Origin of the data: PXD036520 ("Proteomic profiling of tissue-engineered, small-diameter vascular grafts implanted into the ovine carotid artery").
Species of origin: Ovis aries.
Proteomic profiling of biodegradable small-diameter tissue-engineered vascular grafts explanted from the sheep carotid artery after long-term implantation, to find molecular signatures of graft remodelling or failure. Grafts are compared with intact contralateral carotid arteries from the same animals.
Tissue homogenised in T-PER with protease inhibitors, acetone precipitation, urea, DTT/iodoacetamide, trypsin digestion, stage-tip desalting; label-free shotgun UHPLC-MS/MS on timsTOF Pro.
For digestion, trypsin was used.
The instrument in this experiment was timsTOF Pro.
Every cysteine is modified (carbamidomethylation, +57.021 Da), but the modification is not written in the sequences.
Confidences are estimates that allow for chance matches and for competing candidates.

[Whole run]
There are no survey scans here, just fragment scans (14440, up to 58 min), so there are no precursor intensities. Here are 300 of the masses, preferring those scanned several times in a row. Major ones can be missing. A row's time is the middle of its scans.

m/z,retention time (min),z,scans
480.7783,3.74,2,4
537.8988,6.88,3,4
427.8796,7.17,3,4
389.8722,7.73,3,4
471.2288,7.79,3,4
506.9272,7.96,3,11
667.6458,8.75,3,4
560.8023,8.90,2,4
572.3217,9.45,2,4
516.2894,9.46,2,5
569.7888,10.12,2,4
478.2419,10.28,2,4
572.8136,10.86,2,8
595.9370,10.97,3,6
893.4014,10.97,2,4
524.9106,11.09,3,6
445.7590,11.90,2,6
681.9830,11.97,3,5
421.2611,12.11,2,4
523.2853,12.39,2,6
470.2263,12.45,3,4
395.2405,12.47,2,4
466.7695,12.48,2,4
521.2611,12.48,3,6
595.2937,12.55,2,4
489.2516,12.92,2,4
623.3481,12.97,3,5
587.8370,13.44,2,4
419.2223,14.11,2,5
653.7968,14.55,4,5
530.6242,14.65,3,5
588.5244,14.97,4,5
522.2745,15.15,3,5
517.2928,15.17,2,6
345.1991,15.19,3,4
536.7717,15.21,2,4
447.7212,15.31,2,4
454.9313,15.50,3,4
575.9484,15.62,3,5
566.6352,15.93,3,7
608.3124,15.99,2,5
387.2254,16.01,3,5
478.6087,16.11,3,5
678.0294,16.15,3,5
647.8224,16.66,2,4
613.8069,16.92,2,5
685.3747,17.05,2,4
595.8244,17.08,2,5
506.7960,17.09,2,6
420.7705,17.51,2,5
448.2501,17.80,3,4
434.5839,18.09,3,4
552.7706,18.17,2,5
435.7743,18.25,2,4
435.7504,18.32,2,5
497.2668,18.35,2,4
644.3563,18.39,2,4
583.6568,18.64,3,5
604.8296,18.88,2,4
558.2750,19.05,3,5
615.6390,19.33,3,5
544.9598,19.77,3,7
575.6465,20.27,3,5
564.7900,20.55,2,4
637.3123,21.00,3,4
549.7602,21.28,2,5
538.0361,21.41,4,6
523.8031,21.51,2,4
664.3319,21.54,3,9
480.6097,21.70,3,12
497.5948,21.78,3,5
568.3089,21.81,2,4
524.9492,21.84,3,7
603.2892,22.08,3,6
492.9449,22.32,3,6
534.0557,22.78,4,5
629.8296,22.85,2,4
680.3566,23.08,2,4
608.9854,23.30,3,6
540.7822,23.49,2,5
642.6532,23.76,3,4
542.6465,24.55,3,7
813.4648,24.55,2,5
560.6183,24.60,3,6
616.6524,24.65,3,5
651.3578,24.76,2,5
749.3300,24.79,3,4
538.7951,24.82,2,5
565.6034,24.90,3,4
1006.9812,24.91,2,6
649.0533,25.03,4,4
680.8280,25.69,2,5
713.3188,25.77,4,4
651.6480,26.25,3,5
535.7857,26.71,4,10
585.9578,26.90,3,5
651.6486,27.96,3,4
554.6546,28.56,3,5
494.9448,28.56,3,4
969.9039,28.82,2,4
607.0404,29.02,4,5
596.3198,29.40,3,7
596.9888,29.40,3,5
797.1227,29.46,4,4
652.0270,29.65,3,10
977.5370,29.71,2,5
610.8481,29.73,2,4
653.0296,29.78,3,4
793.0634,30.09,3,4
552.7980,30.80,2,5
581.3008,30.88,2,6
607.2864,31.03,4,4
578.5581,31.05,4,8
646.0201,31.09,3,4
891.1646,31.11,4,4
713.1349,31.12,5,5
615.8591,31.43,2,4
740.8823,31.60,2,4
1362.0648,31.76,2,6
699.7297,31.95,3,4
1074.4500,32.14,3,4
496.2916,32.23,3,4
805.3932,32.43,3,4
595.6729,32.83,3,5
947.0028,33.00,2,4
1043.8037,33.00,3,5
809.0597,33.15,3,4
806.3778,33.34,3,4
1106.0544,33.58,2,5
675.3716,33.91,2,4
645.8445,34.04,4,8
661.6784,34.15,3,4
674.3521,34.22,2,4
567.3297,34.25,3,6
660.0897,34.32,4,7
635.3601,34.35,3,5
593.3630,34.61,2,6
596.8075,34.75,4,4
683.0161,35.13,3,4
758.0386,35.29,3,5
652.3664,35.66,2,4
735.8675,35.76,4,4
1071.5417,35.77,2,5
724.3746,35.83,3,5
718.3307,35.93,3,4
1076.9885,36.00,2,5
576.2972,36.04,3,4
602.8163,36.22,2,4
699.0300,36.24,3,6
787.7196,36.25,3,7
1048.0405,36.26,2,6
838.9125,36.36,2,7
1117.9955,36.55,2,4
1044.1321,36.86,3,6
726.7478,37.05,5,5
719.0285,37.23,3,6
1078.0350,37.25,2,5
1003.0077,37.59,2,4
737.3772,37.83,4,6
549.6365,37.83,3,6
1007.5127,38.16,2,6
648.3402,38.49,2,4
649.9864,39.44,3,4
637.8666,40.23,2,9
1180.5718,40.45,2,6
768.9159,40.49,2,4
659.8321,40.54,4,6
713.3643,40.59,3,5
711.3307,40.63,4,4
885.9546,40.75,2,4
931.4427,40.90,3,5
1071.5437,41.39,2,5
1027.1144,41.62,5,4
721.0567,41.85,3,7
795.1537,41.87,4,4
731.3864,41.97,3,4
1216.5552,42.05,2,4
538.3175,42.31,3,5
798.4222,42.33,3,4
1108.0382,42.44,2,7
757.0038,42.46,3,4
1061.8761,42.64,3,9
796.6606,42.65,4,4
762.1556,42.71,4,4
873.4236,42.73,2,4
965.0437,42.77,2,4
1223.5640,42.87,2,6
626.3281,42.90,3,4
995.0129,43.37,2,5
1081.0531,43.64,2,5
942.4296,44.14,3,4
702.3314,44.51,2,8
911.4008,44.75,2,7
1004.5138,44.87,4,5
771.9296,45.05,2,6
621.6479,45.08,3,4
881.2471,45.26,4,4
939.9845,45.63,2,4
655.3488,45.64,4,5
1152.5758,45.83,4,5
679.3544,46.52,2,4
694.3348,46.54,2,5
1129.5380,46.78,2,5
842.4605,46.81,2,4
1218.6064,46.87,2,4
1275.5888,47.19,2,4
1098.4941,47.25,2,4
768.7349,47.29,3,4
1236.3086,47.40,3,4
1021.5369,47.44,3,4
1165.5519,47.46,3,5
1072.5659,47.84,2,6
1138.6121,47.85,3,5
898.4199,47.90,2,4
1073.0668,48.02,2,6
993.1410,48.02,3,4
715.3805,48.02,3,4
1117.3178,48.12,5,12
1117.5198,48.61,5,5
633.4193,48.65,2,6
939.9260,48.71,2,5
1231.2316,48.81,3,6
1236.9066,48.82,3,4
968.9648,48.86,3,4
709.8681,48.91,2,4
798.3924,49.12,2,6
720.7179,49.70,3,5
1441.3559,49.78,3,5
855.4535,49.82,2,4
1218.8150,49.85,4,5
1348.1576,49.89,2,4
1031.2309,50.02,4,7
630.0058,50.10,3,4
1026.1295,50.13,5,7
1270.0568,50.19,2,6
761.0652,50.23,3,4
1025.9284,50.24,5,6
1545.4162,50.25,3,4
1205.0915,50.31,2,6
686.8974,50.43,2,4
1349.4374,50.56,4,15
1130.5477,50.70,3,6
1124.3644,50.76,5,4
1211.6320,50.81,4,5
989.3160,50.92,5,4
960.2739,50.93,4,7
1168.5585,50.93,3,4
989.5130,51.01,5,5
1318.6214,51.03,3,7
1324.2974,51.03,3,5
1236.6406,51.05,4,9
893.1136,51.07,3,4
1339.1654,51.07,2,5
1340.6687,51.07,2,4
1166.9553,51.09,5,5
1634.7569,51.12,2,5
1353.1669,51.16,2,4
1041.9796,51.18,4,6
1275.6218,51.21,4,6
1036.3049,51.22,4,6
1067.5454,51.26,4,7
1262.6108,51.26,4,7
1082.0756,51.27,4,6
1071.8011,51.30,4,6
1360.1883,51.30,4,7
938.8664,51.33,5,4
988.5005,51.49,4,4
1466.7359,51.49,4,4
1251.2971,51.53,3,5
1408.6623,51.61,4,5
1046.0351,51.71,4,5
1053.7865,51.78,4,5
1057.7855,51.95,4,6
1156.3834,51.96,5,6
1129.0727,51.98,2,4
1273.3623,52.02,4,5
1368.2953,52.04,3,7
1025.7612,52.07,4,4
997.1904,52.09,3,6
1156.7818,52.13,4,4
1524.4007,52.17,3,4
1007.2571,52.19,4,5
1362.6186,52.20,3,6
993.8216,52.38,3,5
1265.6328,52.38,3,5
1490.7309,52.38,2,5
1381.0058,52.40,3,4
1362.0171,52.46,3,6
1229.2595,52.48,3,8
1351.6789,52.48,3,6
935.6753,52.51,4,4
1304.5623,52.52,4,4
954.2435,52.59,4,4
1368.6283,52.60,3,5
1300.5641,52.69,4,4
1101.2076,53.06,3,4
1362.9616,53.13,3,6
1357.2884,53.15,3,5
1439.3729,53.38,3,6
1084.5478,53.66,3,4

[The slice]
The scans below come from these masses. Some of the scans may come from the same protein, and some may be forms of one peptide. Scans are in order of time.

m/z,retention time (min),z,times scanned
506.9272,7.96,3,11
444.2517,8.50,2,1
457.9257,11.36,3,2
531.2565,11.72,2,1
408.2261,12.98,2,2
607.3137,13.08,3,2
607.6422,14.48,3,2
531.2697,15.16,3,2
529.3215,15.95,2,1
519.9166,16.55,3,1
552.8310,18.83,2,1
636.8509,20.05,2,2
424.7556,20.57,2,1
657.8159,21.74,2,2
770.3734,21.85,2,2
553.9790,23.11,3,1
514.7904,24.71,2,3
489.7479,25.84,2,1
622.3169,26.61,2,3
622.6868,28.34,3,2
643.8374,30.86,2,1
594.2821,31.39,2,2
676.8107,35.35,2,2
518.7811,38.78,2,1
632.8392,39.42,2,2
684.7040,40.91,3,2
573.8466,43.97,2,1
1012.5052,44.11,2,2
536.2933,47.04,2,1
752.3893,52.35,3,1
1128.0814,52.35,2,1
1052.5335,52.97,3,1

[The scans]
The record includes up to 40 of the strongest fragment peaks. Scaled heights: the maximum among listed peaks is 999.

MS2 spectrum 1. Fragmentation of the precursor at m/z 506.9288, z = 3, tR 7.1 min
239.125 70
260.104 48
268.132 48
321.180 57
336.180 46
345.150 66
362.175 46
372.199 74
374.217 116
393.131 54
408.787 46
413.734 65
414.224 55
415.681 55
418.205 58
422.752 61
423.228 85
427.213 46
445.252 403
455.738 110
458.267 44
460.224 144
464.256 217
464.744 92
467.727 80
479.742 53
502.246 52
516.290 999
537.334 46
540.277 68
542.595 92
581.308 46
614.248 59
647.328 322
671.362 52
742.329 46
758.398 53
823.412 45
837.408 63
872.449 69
Labelled peaks:
y3	374.217
y4	445.252
y5	516.290
y6	647.328
b4	458.267
b8	872.449
b9++	502.246
y7-NH3++	372.199
b7-NH3	742.329
Sequences that fit:
#1 NSKKEGDLMAAQAR	very likely, 90%
From: Prelamin-A/C (JEQ12_000979, A0A836APU3)

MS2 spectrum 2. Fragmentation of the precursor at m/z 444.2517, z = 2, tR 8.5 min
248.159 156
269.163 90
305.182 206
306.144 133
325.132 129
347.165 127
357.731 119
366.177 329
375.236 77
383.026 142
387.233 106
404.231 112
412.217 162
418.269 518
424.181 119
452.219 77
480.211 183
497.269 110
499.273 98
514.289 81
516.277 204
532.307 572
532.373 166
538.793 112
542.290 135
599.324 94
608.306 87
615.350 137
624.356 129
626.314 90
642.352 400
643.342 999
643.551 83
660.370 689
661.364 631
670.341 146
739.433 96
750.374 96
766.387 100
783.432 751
Labelled peaks:
y2	248.159
y3	305.182
y4	418.269
y5	532.307
y6	660.370
y7++	387.233
y5-H2O	514.289
y6-H2O	642.352
y6-NH3	643.342
b4-H2O	452.219
Sequences that fit:
#1 NIQNLGTK	near certain, 99%
From: Integrin subunit beta 3 (ITGB3, A0AC11CFQ1)

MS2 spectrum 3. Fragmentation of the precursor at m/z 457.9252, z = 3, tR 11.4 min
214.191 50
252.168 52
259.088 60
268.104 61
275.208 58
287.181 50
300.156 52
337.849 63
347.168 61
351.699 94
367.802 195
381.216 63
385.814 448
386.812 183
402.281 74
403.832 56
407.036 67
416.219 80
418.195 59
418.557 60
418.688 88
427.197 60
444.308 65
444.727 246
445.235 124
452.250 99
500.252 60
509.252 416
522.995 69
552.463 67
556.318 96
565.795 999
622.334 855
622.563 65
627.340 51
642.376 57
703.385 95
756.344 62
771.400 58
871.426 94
Labelled peaks:
y3	444.308
y4++	287.181
y5++	351.699
y6++	416.219
y7++	444.727
y8++	509.252
y9++	565.795
y10++	622.334
y4-NH3	556.318
y7-NH3	871.426
y8-H2O++	500.252
a2	214.191
p-NH3+++	452.250
int. LEG	300.156
Sequences that fit:
#1 KLLEGEEERLR	near certain, 99%
From: Prelamin-A/C (JEQ12_000979, A0A836APU3)

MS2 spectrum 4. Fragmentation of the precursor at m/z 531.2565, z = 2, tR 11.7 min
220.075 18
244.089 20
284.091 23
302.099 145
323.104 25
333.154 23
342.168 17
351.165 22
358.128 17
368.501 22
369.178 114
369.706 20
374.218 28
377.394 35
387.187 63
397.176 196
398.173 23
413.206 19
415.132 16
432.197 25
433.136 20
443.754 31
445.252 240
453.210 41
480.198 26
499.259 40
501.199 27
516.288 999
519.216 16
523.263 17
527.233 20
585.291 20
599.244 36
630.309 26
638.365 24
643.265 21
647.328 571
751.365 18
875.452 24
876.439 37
Relative to scan 1, the neutral mass is about 457.27 Da lighter. Shared peaks include scan 1's y3, y4, y5 and y6.
Labelled peaks:
y3	374.218
y4	445.252
y5	516.288
y6	647.328
y8	875.452
b3	302.099
y5-NH3	499.259
y6-NH3	630.309
b3-H2O	284.091
b4-H2O	397.176
b6-H2O	599.244
Sequences that fit:
#1 EGDLMAAQAR	near certain, 99%
From: Prelamin-A/C (JEQ12_000979, A0A836APU3)

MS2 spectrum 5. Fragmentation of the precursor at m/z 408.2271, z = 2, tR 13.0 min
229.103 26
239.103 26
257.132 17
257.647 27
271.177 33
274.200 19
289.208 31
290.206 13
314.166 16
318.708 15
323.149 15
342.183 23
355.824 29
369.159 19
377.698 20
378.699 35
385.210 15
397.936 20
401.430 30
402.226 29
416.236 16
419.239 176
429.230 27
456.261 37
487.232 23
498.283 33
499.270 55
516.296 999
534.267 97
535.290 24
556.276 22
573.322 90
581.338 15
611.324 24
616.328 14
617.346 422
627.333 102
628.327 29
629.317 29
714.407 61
Labelled peaks:
y3	419.239
y4	516.296
y5	617.346
y6	714.407
y2-NH3	271.177
y4-H2O	498.283
y4-NH3	499.270
int. PML	342.183
Sequences that fit:
#1 TPTPMLR	near certain, 98%
From: Tartrate-resistant acid phosphatase type 5 (JEQ12_016358, A0A836D2W3)

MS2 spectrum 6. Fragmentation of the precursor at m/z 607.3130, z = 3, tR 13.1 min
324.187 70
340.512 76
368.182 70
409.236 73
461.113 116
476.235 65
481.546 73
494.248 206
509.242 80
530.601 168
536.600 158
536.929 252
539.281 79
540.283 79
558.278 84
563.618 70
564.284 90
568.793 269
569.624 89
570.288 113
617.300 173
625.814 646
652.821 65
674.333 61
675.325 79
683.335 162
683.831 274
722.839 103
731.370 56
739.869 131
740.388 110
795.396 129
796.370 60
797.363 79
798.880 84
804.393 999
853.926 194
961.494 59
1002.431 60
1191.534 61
Labelled peaks:
y7++	476.235
y8++	540.283
y9++	568.793
y10++	625.814
y11++	683.335
y12++	739.869
y13++	804.393
y13+++	536.600
y14++	853.926
y14+++	569.624
y10-NH3++	617.300
Sequences that fit:
#1 LVEIDNGKQREFESR	near certain, 99%
From: Prelamin-A/C (JEQ12_000979, A0A836APU3)

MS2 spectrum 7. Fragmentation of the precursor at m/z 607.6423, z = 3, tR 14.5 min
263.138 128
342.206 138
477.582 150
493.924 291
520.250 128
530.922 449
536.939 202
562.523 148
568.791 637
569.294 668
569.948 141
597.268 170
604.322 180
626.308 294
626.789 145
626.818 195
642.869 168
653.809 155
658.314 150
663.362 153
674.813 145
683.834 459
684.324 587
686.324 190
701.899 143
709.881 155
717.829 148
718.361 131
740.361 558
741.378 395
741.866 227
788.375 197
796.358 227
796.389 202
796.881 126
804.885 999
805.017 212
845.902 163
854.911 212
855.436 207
Relative to scan 6, this peptide measures about 0.99 Da heavier. The peaks in common include scan 6's y9++. Moved by the same mass, divided by the ion's charge: that scan's y10++ to 626.308, y11++ to 683.834, y12++ to 740.361, y13++ to 804.885, y14+++ to 569.948.
Labelled peaks:
y9++	568.791
y10++	626.308
y11++	683.834
y12++	740.361
y13++	804.885
y14+++	569.948
b3	342.206
y4-H2O	520.250
y11-H2O++	674.813
y13-NH3++	796.358
y14-NH3++	845.902
b10-NH3++	569.294
Sequences that fit:
#1 LVEIDN[+0.9840]GKQREFESR	very likely, 90%
From: Prelamin-A/C (JEQ12_000979, A0A836APU3)

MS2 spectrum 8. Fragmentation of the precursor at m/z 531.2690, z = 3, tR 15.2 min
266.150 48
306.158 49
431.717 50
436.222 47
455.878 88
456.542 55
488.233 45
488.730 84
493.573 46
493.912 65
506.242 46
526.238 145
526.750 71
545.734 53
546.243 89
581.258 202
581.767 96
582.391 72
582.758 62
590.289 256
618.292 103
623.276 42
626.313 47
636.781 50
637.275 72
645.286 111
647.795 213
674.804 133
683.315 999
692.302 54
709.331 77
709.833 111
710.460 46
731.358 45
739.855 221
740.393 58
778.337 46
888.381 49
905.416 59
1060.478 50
Labelled peaks:
y2	306.158
y4	506.242
y5	637.275
y8++	526.238
y9++	590.289
y10++	647.795
y11++	683.315
y11+++	455.878
y12++	739.855
y12+++	493.573
b12++	709.331
y4-H2O	488.233
y9-NH3++	581.767
y11-NH3++	674.804
y12+++ 13C	493.912
b12++ 13C	709.833
Sequences that fit:
#1 LLADKEREMAEMR	near certain, 99%
From: Prelamin-A/C (JEQ12_000979, A0A836APU3)

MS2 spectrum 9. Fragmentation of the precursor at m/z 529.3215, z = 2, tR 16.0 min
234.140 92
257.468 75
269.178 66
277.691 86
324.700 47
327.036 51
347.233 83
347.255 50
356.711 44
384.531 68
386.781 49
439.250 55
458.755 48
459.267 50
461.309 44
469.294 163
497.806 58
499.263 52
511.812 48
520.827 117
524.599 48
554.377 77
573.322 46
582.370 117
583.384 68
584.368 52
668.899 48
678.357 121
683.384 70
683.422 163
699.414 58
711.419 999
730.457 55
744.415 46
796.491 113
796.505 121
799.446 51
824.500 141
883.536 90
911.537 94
Labelled peaks:
y2	234.140
y3	347.233
b4	469.294
b5	582.370
b6	711.419
b7	824.500
b8	911.537
y6-H2O	699.414
a5	554.377
a6	683.422
a7	796.505
a8	883.536
Sequences that fit:
#1 ARLQLELSK	near certain, 98%
From: Prelamin-A/C (JEQ12_000979, A0A836APU3)

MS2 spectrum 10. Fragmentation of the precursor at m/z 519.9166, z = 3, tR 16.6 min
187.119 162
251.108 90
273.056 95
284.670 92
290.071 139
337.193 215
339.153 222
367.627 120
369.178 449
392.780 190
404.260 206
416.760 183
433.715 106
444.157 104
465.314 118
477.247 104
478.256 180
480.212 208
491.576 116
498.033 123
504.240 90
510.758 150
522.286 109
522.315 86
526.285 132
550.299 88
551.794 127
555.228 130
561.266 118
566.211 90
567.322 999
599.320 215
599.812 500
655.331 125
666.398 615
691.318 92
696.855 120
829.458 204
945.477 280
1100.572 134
Labelled peaks:
y3	404.260
y4	567.322
y5	666.398
y6	829.458
y8++	522.286
y9	1100.572
y10++	599.320
y4-NH3	550.299
y11-NH3++	655.331
int. PGVD	369.178
int. CEPG	444.157
Sequences that fit:
#1 ACEPGVDYVYKTR	near certain, 99%
From: Complement C3 (JEQ12_016412, A0A836AC75)

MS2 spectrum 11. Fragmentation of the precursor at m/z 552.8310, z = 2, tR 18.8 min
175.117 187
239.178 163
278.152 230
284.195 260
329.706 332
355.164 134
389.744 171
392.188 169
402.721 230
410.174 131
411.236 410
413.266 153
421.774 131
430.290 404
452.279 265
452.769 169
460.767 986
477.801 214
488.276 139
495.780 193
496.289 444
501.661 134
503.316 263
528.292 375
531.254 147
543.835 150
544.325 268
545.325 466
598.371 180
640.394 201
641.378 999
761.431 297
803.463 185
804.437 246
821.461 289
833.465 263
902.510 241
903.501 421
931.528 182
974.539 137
Labelled peaks:
y1	175.117
y3	430.290
y4	545.325
y5++	329.706
y6	821.461
y6++	411.236
y7++	460.767
y8++	496.289
b3	284.195
y3-NH3	413.266
y4-NH3	528.292
y5-H2O	640.394
y5-NH3	641.378
y6-H2O	803.463
y6-NH3	804.437
y6-NH3++	402.721
y7-H2O	902.510
y7-NH3	903.501
y8-NH3	974.539
p-NH3++	544.325
Sequences that fit:
#1 LAVYIDRVR	near certain, 99%
From: Prelamin-A/C (JEQ12_000979, A0A836APU3)

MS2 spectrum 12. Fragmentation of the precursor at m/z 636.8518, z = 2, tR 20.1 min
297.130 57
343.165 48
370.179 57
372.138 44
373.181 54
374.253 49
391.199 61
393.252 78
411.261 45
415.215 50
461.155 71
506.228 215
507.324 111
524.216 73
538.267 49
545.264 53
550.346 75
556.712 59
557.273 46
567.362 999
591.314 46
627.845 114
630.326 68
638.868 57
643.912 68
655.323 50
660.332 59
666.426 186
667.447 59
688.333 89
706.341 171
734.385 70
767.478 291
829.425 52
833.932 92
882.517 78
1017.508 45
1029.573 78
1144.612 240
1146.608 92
Labelled peaks:
y5	567.362
y6	666.426
y7	767.478
y8	882.517
y9	1029.573
y10	1144.612
b3	391.199
b4	506.228
b6	706.341
b3-H2O	373.181
b6-H2O	688.333
p-H2O++	627.845
int. VPPV	393.252
Sequences that fit:
#1 KDFDTVPPVVR	near certain, 99%
From: Complement C3 (JEQ12_016412, A0A836AC75)

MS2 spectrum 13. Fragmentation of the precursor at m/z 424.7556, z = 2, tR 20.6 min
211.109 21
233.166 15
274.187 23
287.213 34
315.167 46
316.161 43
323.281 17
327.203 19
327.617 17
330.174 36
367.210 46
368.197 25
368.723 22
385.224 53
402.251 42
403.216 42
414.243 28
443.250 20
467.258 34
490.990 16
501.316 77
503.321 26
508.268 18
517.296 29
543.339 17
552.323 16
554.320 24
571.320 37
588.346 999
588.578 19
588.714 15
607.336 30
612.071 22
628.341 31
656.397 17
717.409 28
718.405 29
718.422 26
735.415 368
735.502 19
Labelled peaks:
y2	274.187
y3	402.251
y4	501.316
y5	588.346
y6	735.415
y3-NH3	385.224
y5-NH3	571.320
y6-H2O	717.409
a2	233.166
int. SVQ	315.167
int. VQV	327.203
Sequences that fit:
#1 IFSVQVR	near certain, 99%
From: Integrin subunit beta 3 (ITGB3, A0AC11CFQ1)

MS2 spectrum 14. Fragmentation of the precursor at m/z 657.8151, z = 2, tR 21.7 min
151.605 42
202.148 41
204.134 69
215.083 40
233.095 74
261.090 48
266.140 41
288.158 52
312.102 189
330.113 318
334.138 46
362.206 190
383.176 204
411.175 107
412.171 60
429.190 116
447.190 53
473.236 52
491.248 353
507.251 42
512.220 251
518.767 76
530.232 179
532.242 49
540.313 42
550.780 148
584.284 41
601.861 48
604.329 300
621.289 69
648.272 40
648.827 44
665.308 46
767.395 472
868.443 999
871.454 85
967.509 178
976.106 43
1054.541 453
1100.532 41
Labelled peaks:
y2	204.134
y4	362.206
y5	491.248
y6	604.329
y7	767.395
y8	868.443
y9	967.509
y10	1054.541
b2	261.090
b4	447.190
y5-H2O	473.236
y10-H2O++	518.767
y11-H2O++	584.284
b3-H2O	330.113
b5-H2O	530.232
a2	233.095
int. SVT	288.158
Sequences that fit:
#1 EMSVTYIEASGK	near certain, 99%
From: Tartrate-resistant acid phosphatase type 5 (JEQ12_016358, A0A836D2W3)

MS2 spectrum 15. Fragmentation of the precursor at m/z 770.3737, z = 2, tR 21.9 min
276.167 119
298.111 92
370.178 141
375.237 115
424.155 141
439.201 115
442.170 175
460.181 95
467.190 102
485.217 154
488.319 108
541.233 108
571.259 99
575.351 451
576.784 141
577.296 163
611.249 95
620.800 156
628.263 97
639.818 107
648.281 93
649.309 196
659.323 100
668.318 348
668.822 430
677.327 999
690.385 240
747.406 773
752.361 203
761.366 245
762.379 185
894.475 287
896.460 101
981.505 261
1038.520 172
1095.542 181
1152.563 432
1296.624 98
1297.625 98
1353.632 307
Labelled peaks:
y2	276.167
y3	375.237
y4	488.319
y5	575.351
y6	690.385
y7	747.406
y8	894.475
y9	981.505
y10	1038.520
y11	1095.542
y12	1152.563
y12++	576.784
y14	1296.624
y15	1353.632
y15++	677.327
y14-H2O++	639.818
y15-H2O++	668.318
y15-NH3++	668.822
b5-H2O	370.178
b8-H2O	541.233
b9-H2O	628.263
p-H2O++	761.366
y14 13C	1297.625
Sequences that fit:
#1 SVGGSGGGSFGDSLVTR	near certain, 99%
From: Prelamin-A/C (JEQ12_000979, A0A836APU3)

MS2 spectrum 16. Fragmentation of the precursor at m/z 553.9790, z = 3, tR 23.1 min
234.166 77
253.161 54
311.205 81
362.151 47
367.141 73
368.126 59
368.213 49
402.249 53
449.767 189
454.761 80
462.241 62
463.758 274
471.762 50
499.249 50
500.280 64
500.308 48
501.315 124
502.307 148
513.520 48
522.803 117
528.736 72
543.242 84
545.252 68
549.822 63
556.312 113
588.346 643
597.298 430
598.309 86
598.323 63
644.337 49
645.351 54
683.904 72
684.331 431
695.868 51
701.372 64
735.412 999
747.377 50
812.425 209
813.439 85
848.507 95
Relative to scan 13, the neutral mass is about 811.42 Da heavier. Shared peaks include scan 13's y3, y4, y5 and y6.
Labelled peaks:
y3	402.249
y4	501.315
y5	588.346
y6	735.412
y6++	368.213
y12++	695.868
b5	597.298
b6	684.331
b7	812.425
int. PDDSK	543.242
Sequences that fit:
#1 LRPDDSKIFSVQVR	near certain, 99%
From: Integrin subunit beta 3 (ITGB3, A0AC11CFQ1)

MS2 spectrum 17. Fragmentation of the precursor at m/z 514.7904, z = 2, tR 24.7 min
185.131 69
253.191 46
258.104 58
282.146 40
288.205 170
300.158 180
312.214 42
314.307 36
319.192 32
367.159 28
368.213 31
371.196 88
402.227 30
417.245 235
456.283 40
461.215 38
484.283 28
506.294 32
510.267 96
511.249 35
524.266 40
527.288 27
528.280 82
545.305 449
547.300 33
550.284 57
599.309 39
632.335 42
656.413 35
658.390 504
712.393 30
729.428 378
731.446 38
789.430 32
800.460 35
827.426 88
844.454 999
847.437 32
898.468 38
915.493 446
Labelled peaks:
y2	288.205
y3	417.245
y4	545.305
y5	658.390
y6	729.428
y7	844.454
y8	915.493
b2	185.131
b3	300.158
b4	371.196
b5	484.283
y4-H2O	527.288
y4-NH3	528.280
y6-NH3	712.393
y7-NH3	827.426
y8-NH3	898.468
b3-H2O	282.146
a5	456.283
Sequences that fit:
#1 LADALQELR	near certain, 99%
From: Prelamin-A/C (JEQ12_000979, A0A836APU3)

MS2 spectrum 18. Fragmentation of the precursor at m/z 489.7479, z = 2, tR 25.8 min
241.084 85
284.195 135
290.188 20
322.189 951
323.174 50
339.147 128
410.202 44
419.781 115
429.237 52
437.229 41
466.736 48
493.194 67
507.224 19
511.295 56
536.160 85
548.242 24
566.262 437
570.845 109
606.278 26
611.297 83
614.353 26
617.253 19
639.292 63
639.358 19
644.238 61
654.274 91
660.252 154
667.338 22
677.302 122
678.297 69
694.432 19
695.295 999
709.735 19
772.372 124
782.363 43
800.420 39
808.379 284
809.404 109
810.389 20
Labelled peaks:
y2	322.189
y5	695.295
y6	808.379
b3	284.195
y4-H2O	548.242
y5-H2O++	339.147
b6-H2O	639.292
Sequences that fit:
#1 GLLEEDFR	near certain, 99%
From: Serine hydroxymethyltransferase, cytosolic (SHMT1, P35623)

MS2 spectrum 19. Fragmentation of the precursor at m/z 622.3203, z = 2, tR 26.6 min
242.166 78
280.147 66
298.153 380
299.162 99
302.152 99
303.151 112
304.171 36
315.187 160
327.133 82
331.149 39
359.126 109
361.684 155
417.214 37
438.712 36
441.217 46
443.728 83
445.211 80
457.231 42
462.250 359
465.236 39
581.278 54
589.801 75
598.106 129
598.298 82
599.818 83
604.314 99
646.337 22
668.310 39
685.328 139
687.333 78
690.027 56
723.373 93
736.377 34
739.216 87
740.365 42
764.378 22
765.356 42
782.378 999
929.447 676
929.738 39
Labelled peaks:
y4	598.298
y5	685.328
y6	782.378
y7	929.447
y7++	465.236
b2	315.187
b3	462.250
b5	646.337
y4-NH3	581.278
y5-NH3	668.310
y6-H2O	764.378
y6-NH3	765.356
b2-NH3	298.153
b7-NH3++	445.211
int. YY	327.133
Sequences that fit:
#1 WKFPSPYYR	near certain, 99%
From: Tartrate-resistant acid phosphatase type 5 (JEQ12_016358, A0A836D2W3)

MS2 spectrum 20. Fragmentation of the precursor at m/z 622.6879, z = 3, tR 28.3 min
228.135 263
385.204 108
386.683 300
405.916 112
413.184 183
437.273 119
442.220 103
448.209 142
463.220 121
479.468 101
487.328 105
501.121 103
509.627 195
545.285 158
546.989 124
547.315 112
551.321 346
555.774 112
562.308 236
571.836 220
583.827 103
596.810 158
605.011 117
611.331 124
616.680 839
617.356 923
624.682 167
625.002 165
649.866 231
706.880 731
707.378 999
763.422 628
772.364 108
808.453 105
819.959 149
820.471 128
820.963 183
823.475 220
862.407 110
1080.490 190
Labelled peaks:
y5	487.328
y14++	706.880
y15++	763.422
y16++	819.959
b2	228.135
b4-NH3	437.273
b5-H2O	551.321
p-H2O+++	616.680
y14++ 13C	707.378
Sequences that fit:
#1 QVLLN[+0.9840]GVQPSRADALVGK	long shot, 35%
#2 QVLLNGVQ[+0.9840]PSRADALVGK	long shot, 20%
The doubt is over which residue is modified.
From: Complement C3 (JEQ12_016412, A0A836AC75), if the peptide is right

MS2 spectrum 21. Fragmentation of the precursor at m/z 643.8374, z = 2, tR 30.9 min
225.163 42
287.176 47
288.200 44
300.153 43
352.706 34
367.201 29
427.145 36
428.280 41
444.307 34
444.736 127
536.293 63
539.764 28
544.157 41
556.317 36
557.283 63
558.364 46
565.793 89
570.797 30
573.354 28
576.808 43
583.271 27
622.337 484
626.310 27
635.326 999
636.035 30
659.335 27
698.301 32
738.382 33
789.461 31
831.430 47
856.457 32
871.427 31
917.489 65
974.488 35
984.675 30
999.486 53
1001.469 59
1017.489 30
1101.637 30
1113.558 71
Compared with scan 3, this peptide measures about 85.09 Da lighter. Shared peaks include scan 3's y3, y7++ and y9++.
Labelled peaks:
y2	288.200
y3	444.307
y4	573.354
y6	831.430
y7++	444.736
y8	1017.489
y9++	565.793
b8	999.486
y4-NH3	556.317
y7-NH3	871.427
y9-NH3	1113.558
y9-NH3++	557.283
p-NH3++	635.326
Sequences that fit:
#1 [+43.0058]-LLEGEEERLR	very likely, 90%
From: Prelamin-A/C (JEQ12_000979, A0A836APU3)

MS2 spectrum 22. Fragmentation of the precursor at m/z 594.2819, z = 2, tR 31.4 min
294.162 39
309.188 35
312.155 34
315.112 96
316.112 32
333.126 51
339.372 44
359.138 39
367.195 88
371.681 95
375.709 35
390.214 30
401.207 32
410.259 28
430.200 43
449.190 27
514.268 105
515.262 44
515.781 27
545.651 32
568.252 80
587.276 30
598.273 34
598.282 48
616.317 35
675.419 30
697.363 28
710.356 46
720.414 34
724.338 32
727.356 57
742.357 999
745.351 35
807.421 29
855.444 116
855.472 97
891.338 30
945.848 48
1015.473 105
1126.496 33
Labelled peaks:
y3	367.195
y4	514.268
y6	742.357
y6++	371.681
y7	855.444
y8	1015.473
b3	333.126
b3-H2O	315.112
Sequences that fit:
#1 ATCLPMFGYK	near certain, 99%
From: Integrin subunit beta 3 (ITGB3, A0AC11CFQ1)

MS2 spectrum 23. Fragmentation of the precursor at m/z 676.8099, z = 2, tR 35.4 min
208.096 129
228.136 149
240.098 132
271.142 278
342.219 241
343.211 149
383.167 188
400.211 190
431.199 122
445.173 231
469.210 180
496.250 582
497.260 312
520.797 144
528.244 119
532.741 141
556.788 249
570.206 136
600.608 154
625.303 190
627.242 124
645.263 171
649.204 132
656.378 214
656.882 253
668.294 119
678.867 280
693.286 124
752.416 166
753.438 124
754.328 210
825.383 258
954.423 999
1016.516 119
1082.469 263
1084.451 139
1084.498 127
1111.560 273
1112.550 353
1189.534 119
Labelled peaks: none
Sequences that fit: no peptide assigned

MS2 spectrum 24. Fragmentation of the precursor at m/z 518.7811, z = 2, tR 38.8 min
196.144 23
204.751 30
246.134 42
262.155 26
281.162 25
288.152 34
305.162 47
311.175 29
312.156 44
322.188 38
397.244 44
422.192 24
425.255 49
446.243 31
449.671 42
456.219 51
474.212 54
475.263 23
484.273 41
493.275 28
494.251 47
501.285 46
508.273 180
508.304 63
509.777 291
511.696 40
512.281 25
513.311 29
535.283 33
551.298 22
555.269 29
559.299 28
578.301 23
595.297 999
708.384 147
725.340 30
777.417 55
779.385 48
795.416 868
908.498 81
Labelled peaks:
y2	322.188
y3	508.273
y4	595.297
y5	708.384
y6	795.416
y7	908.498
y2-NH3	305.162
y7-NH3++	446.243
b3-H2O	311.175
b3-NH3	312.156
p-H2O++	509.777
Sequences that fit:
#1 QISLSWFR	near certain, 99%
From: Ig mu chain C region (JEQ12_008126, A0A835ZX73)

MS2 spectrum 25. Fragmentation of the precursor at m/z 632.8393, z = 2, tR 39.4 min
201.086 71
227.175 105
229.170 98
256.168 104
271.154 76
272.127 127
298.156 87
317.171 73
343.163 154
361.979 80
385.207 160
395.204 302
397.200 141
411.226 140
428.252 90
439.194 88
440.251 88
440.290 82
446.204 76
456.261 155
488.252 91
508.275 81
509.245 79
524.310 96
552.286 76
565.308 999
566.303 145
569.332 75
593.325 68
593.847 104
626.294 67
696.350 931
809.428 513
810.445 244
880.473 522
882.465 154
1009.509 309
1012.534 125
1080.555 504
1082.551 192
Labelled peaks:
y3	395.204
y5	565.308
y6	696.350
y7	809.428
y8	880.473
y9	1009.509
y10	1080.555
b3	256.168
b4	385.207
b6	569.332
int. AE	201.086
int. AEA	272.127
Sequences that fit:
#1 ALAEALMGLGYR	near certain, 99%
From: Serine hydroxymethyltransferase, cytosolic (SHMT1, P35623)

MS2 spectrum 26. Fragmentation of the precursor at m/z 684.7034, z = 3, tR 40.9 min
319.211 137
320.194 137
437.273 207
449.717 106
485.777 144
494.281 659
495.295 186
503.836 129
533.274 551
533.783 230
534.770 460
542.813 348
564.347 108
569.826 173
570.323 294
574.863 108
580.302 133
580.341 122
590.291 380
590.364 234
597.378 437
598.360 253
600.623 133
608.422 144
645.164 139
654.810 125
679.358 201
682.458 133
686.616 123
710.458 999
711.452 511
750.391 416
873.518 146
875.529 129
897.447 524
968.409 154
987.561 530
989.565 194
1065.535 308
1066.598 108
Labelled peaks:
y7	750.391
y8	897.447
y10	1065.535
y10++	533.274
y11++	590.291
b5	597.378
b6	710.458
b7	873.518
b8	987.561
b8++	494.281
b9++	542.813
b5-NH3	580.341
b8-NH3++	485.777
b9-H2O	1066.598
b10-NH3++	569.826
a6	682.458
Sequences that fit:
#1 VRVELLYNPAFCSLATAK	very likely, 90%
From: Complement C3 (JEQ12_016412, A0A836AC75)

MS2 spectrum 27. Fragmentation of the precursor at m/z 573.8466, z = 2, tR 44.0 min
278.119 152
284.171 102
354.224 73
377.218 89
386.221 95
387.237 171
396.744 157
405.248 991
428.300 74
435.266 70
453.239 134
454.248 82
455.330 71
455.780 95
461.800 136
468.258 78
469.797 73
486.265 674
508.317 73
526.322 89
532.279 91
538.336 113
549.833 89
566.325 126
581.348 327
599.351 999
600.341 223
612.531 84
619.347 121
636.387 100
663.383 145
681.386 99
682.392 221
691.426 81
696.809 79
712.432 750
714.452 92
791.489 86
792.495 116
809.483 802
Labelled peaks:
y2	284.171
y4	486.265
y5	599.351
y6	712.432
y7	809.483
y7++	405.248
b4	435.266
y4-H2O	468.258
y5-H2O	581.348
y7-H2O	791.489
int. PLLTT	526.322
int. PLLTTH	663.383
Sequences that fit:
#1 [-17.0265]-QLLPLLTTHK	near certain, 99%
From: Tartrate-resistant acid phosphatase type 5 (JEQ12_016358, A0A836D2W3)

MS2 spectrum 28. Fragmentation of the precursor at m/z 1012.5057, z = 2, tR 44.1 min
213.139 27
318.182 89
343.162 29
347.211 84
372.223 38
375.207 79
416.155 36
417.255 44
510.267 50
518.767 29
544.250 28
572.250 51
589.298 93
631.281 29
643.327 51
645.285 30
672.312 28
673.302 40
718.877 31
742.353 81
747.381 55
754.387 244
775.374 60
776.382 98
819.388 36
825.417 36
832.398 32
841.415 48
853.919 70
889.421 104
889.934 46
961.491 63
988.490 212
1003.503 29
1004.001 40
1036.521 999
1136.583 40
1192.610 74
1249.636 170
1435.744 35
Labelled peaks:
y4	510.267
y6	754.387
y7	825.417
y9	1036.521
y9++	518.767
y11	1192.610
y12	1249.636
y16++	853.919
b3	318.182
b4	417.255
b6	589.298
b7	775.374
b8	832.398
b9	889.421
b10	988.490
a7	747.381
p-H2O++	1003.503
p-NH3++	1004.001
int. AVGD	343.162
int. GDWG	416.155
Sequences that fit:
#1 FVAVGDWGGVPNAPFYTAR	near certain, 99%
From: Tartrate-resistant acid phosphatase type 5 (JEQ12_016358, A0A836D2W3)

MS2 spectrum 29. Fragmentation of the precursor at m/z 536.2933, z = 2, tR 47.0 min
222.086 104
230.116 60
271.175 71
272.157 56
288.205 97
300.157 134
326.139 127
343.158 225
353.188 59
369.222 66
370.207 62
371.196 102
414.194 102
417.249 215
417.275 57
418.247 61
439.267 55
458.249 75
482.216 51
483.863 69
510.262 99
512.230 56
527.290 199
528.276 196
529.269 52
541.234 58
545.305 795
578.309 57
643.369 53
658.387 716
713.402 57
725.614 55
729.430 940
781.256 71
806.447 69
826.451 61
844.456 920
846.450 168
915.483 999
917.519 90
Relative to scan 17, this peptide measures about 43.01 Da heavier. Shared peaks include scan 17's y2, y3, y4, y5, y6, y7 and y8. Shifted by that mass: that scan's b3 to 343.158, b4 to 414.194, b5 to 527.290.
Labelled peaks:
y2	288.205
y3	417.249
y4	545.305
y5	658.387
y6	729.430
y7	844.456
y8	915.483
y8++	458.249
b3	343.158
b4	414.194
b5	527.290
y2-NH3	271.175
y4-NH3	528.276
y7-H2O	826.451
int. DAL	300.157
Sequences that fit:
#1 [+43.0058]-LADALQELR	very likely, 90%
From: Prelamin-A/C (JEQ12_000979, A0A836APU3)

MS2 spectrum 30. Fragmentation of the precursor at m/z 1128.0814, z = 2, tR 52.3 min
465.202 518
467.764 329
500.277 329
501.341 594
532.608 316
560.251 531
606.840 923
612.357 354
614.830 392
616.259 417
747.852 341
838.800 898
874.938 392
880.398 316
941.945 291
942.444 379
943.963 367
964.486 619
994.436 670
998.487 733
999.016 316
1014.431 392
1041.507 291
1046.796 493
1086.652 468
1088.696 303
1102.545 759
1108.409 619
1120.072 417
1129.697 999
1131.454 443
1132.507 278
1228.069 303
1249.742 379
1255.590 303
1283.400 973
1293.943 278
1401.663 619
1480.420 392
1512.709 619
Labelled peaks:
y4	501.341
y9	1086.652
y10	1249.742
b4	500.277
b12	1512.709
b15++	941.945
b16++	998.487
b12-H2O++	747.852
b15++ 13C	942.444
Sequences that fit:
#1 KLEEDFDEYIMVIEQIIK	very likely, 90%
From: Complement C3 (JEQ12_016412, A0A836AC75)

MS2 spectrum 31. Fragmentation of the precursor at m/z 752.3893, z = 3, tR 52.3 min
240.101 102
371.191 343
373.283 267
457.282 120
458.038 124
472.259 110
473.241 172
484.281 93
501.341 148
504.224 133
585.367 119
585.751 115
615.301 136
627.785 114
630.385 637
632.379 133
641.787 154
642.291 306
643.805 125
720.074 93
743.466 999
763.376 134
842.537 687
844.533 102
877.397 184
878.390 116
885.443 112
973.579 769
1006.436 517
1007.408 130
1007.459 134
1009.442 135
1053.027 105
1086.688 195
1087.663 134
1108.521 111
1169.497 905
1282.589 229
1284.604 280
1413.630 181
Labelled peaks:
y3	373.283
y4	501.341
y5	630.385
y6	743.466
y7	842.537
y8	973.579
b5	615.301
b7	877.397
b8	1006.436
b9	1169.497
b10	1282.589
b11	1413.630
int. IEQ	371.191
int. MVIE	473.241
int. IEQI	484.281
Sequences that fit:
#1 KLEEDFDEYIMVIEQIIK	near certain, 99%
From: Complement C3 (JEQ12_016412, A0A836AC75)

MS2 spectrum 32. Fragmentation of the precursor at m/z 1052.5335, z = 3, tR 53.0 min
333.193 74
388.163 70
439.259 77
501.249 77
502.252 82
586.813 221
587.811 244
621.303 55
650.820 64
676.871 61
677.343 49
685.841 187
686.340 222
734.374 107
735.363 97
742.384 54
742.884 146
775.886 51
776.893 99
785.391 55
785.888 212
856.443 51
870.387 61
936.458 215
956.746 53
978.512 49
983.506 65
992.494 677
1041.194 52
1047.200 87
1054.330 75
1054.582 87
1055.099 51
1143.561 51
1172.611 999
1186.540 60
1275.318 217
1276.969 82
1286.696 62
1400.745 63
Labelled peaks:
y2	333.193
y6	734.374
y10	1172.611
y10++	586.813
b11	1186.540
b13++	685.841
b14++	742.384
b15++	785.888
b18++	992.494
b15-H2O++	776.893
b18-H2O++	983.506
int. SWN	388.163
int. PELV	439.259
int. LSWN	501.249
b13++ 13C	686.340
Sequences that fit:
#1 DSLSSHNQFGILALSWNIPELVNMGVWK	very likely, 90%
From: Complement C3 (JEQ12_016412, A0A836AC75)

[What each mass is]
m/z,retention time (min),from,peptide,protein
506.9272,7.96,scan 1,NSKKEGDLMAAQAR,Prelamin-A/C (A0A836APU3)
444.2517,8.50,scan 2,NIQNLGTK,ITGB3
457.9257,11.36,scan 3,KLLEGEEERLR,Prelamin-A/C (A0A836APU3)
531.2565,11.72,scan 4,EGDLMAAQAR,Prelamin-A/C (A0A836APU3)
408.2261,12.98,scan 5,TPTPMLR,Tartrate-resistant acid phosphatase type 5 (A0A836D2W3)
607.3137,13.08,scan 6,LVEIDNGKQREFESR,Prelamin-A/C (A0A836APU3)
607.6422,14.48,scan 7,LVEIDN[+0.9840]GKQREFESR,Prelamin-A/C (A0A836APU3)
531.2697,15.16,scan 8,LLADKEREMAEMR,Prelamin-A/C (A0A836APU3)
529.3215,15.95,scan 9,ARLQLELSK,Prelamin-A/C (A0A836APU3)
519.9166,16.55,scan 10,ACEPGVDYVYKTR,Complement C3 (A0A836AC75)
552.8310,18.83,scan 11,LAVYIDRVR,Prelamin-A/C (A0A836APU3)
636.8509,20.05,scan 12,KDFDTVPPVVR,Complement C3 (A0A836AC75)
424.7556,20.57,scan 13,IFSVQVR,ITGB3
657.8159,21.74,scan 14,EMSVTYIEASGK,Tartrate-resistant acid phosphatase type 5 (A0A836D2W3)
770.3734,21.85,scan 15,SVGGSGGGSFGDSLVTR,Prelamin-A/C (A0A836APU3)
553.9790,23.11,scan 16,LRPDDSKIFSVQVR,ITGB3
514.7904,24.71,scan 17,LADALQELR,Prelamin-A/C (A0A836APU3)
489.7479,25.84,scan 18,GLLEEDFR,SHMT1
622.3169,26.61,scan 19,WKFPSPYYR,Tartrate-resistant acid phosphatase type 5 (A0A836D2W3)
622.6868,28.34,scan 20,QVLLN[+0.9840]GVQPSRADALVGK (only a guess),"Complement C3 (A0A836AC75), if the peptide is right"
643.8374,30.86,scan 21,[+43.0058]-LLEGEEERLR,Prelamin-A/C (A0A836APU3)
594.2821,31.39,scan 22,ATCLPMFGYK,ITGB3
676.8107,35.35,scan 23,unknown,-
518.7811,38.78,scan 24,QISLSWFR,Ig mu chain C region (A0A835ZX73)
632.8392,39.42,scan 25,ALAEALMGLGYR,SHMT1
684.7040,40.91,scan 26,VRVELLYNPAFCSLATAK,Complement C3 (A0A836AC75)
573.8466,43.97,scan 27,[-17.0265]-QLLPLLTTHK,Tartrate-resistant acid phosphatase type 5 (A0A836D2W3)
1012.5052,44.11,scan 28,FVAVGDWGGVPNAPFYTAR,Tartrate-resistant acid phosphatase type 5 (A0A836D2W3)
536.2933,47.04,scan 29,[+43.0058]-LADALQELR,Prelamin-A/C (A0A836APU3)
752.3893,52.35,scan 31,KLEEDFDEYIMVIEQIIK,Complement C3 (A0A836AC75)
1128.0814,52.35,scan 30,KLEEDFDEYIMVIEQIIK,Complement C3 (A0A836AC75)
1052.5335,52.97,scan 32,DSLSSHNQFGILALSWNIPELVNMGVWK,Complement C3 (A0A836AC75)

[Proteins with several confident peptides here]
- Scans 1, 3, 4, 6, 7, 8, 9, 11, 15, 17, 21 and 29: 10 peptides of Prelamin-A/C (JEQ12_000979, A0A836APU3). These scans cover residues 42-50, 100-108, 120-133, 226-249, 337-349, 378-388 and 629-645 of its 1496 residues.
- Scans 2, 13, 16 and 22: 4 peptides of Integrin subunit beta 3 (ITGB3, A0AC11CFQ1). These scans cover residues 216-229, 254-261 and 306-315 of its 886 residues.
- Scans 5, 14, 19, 27 and 28: 5 peptides of Tartrate-resistant acid phosphatase type 5 (JEQ12_016358, A0A836D2W3). These scans cover residues 27-52, 136-144, 229-238 and 307-318 of its 460 residues.
- Scans 10, 12, 26, 30, 31 and 32: 5 peptides of Complement C3 (JEQ12_016412, A0A836AC75). These scans cover residues 152-179, 836-853, 1218-1228, 1509-1521 and 1526-1543 of its 1769 residues. Scan 20 may belong here too.
- Scans 18 and 25: 2 peptides of Serine hydroxymethyltransferase, cytosolic (SHMT1, P35623). These scans cover residues 337-348 and 412-419 of its 484 residues.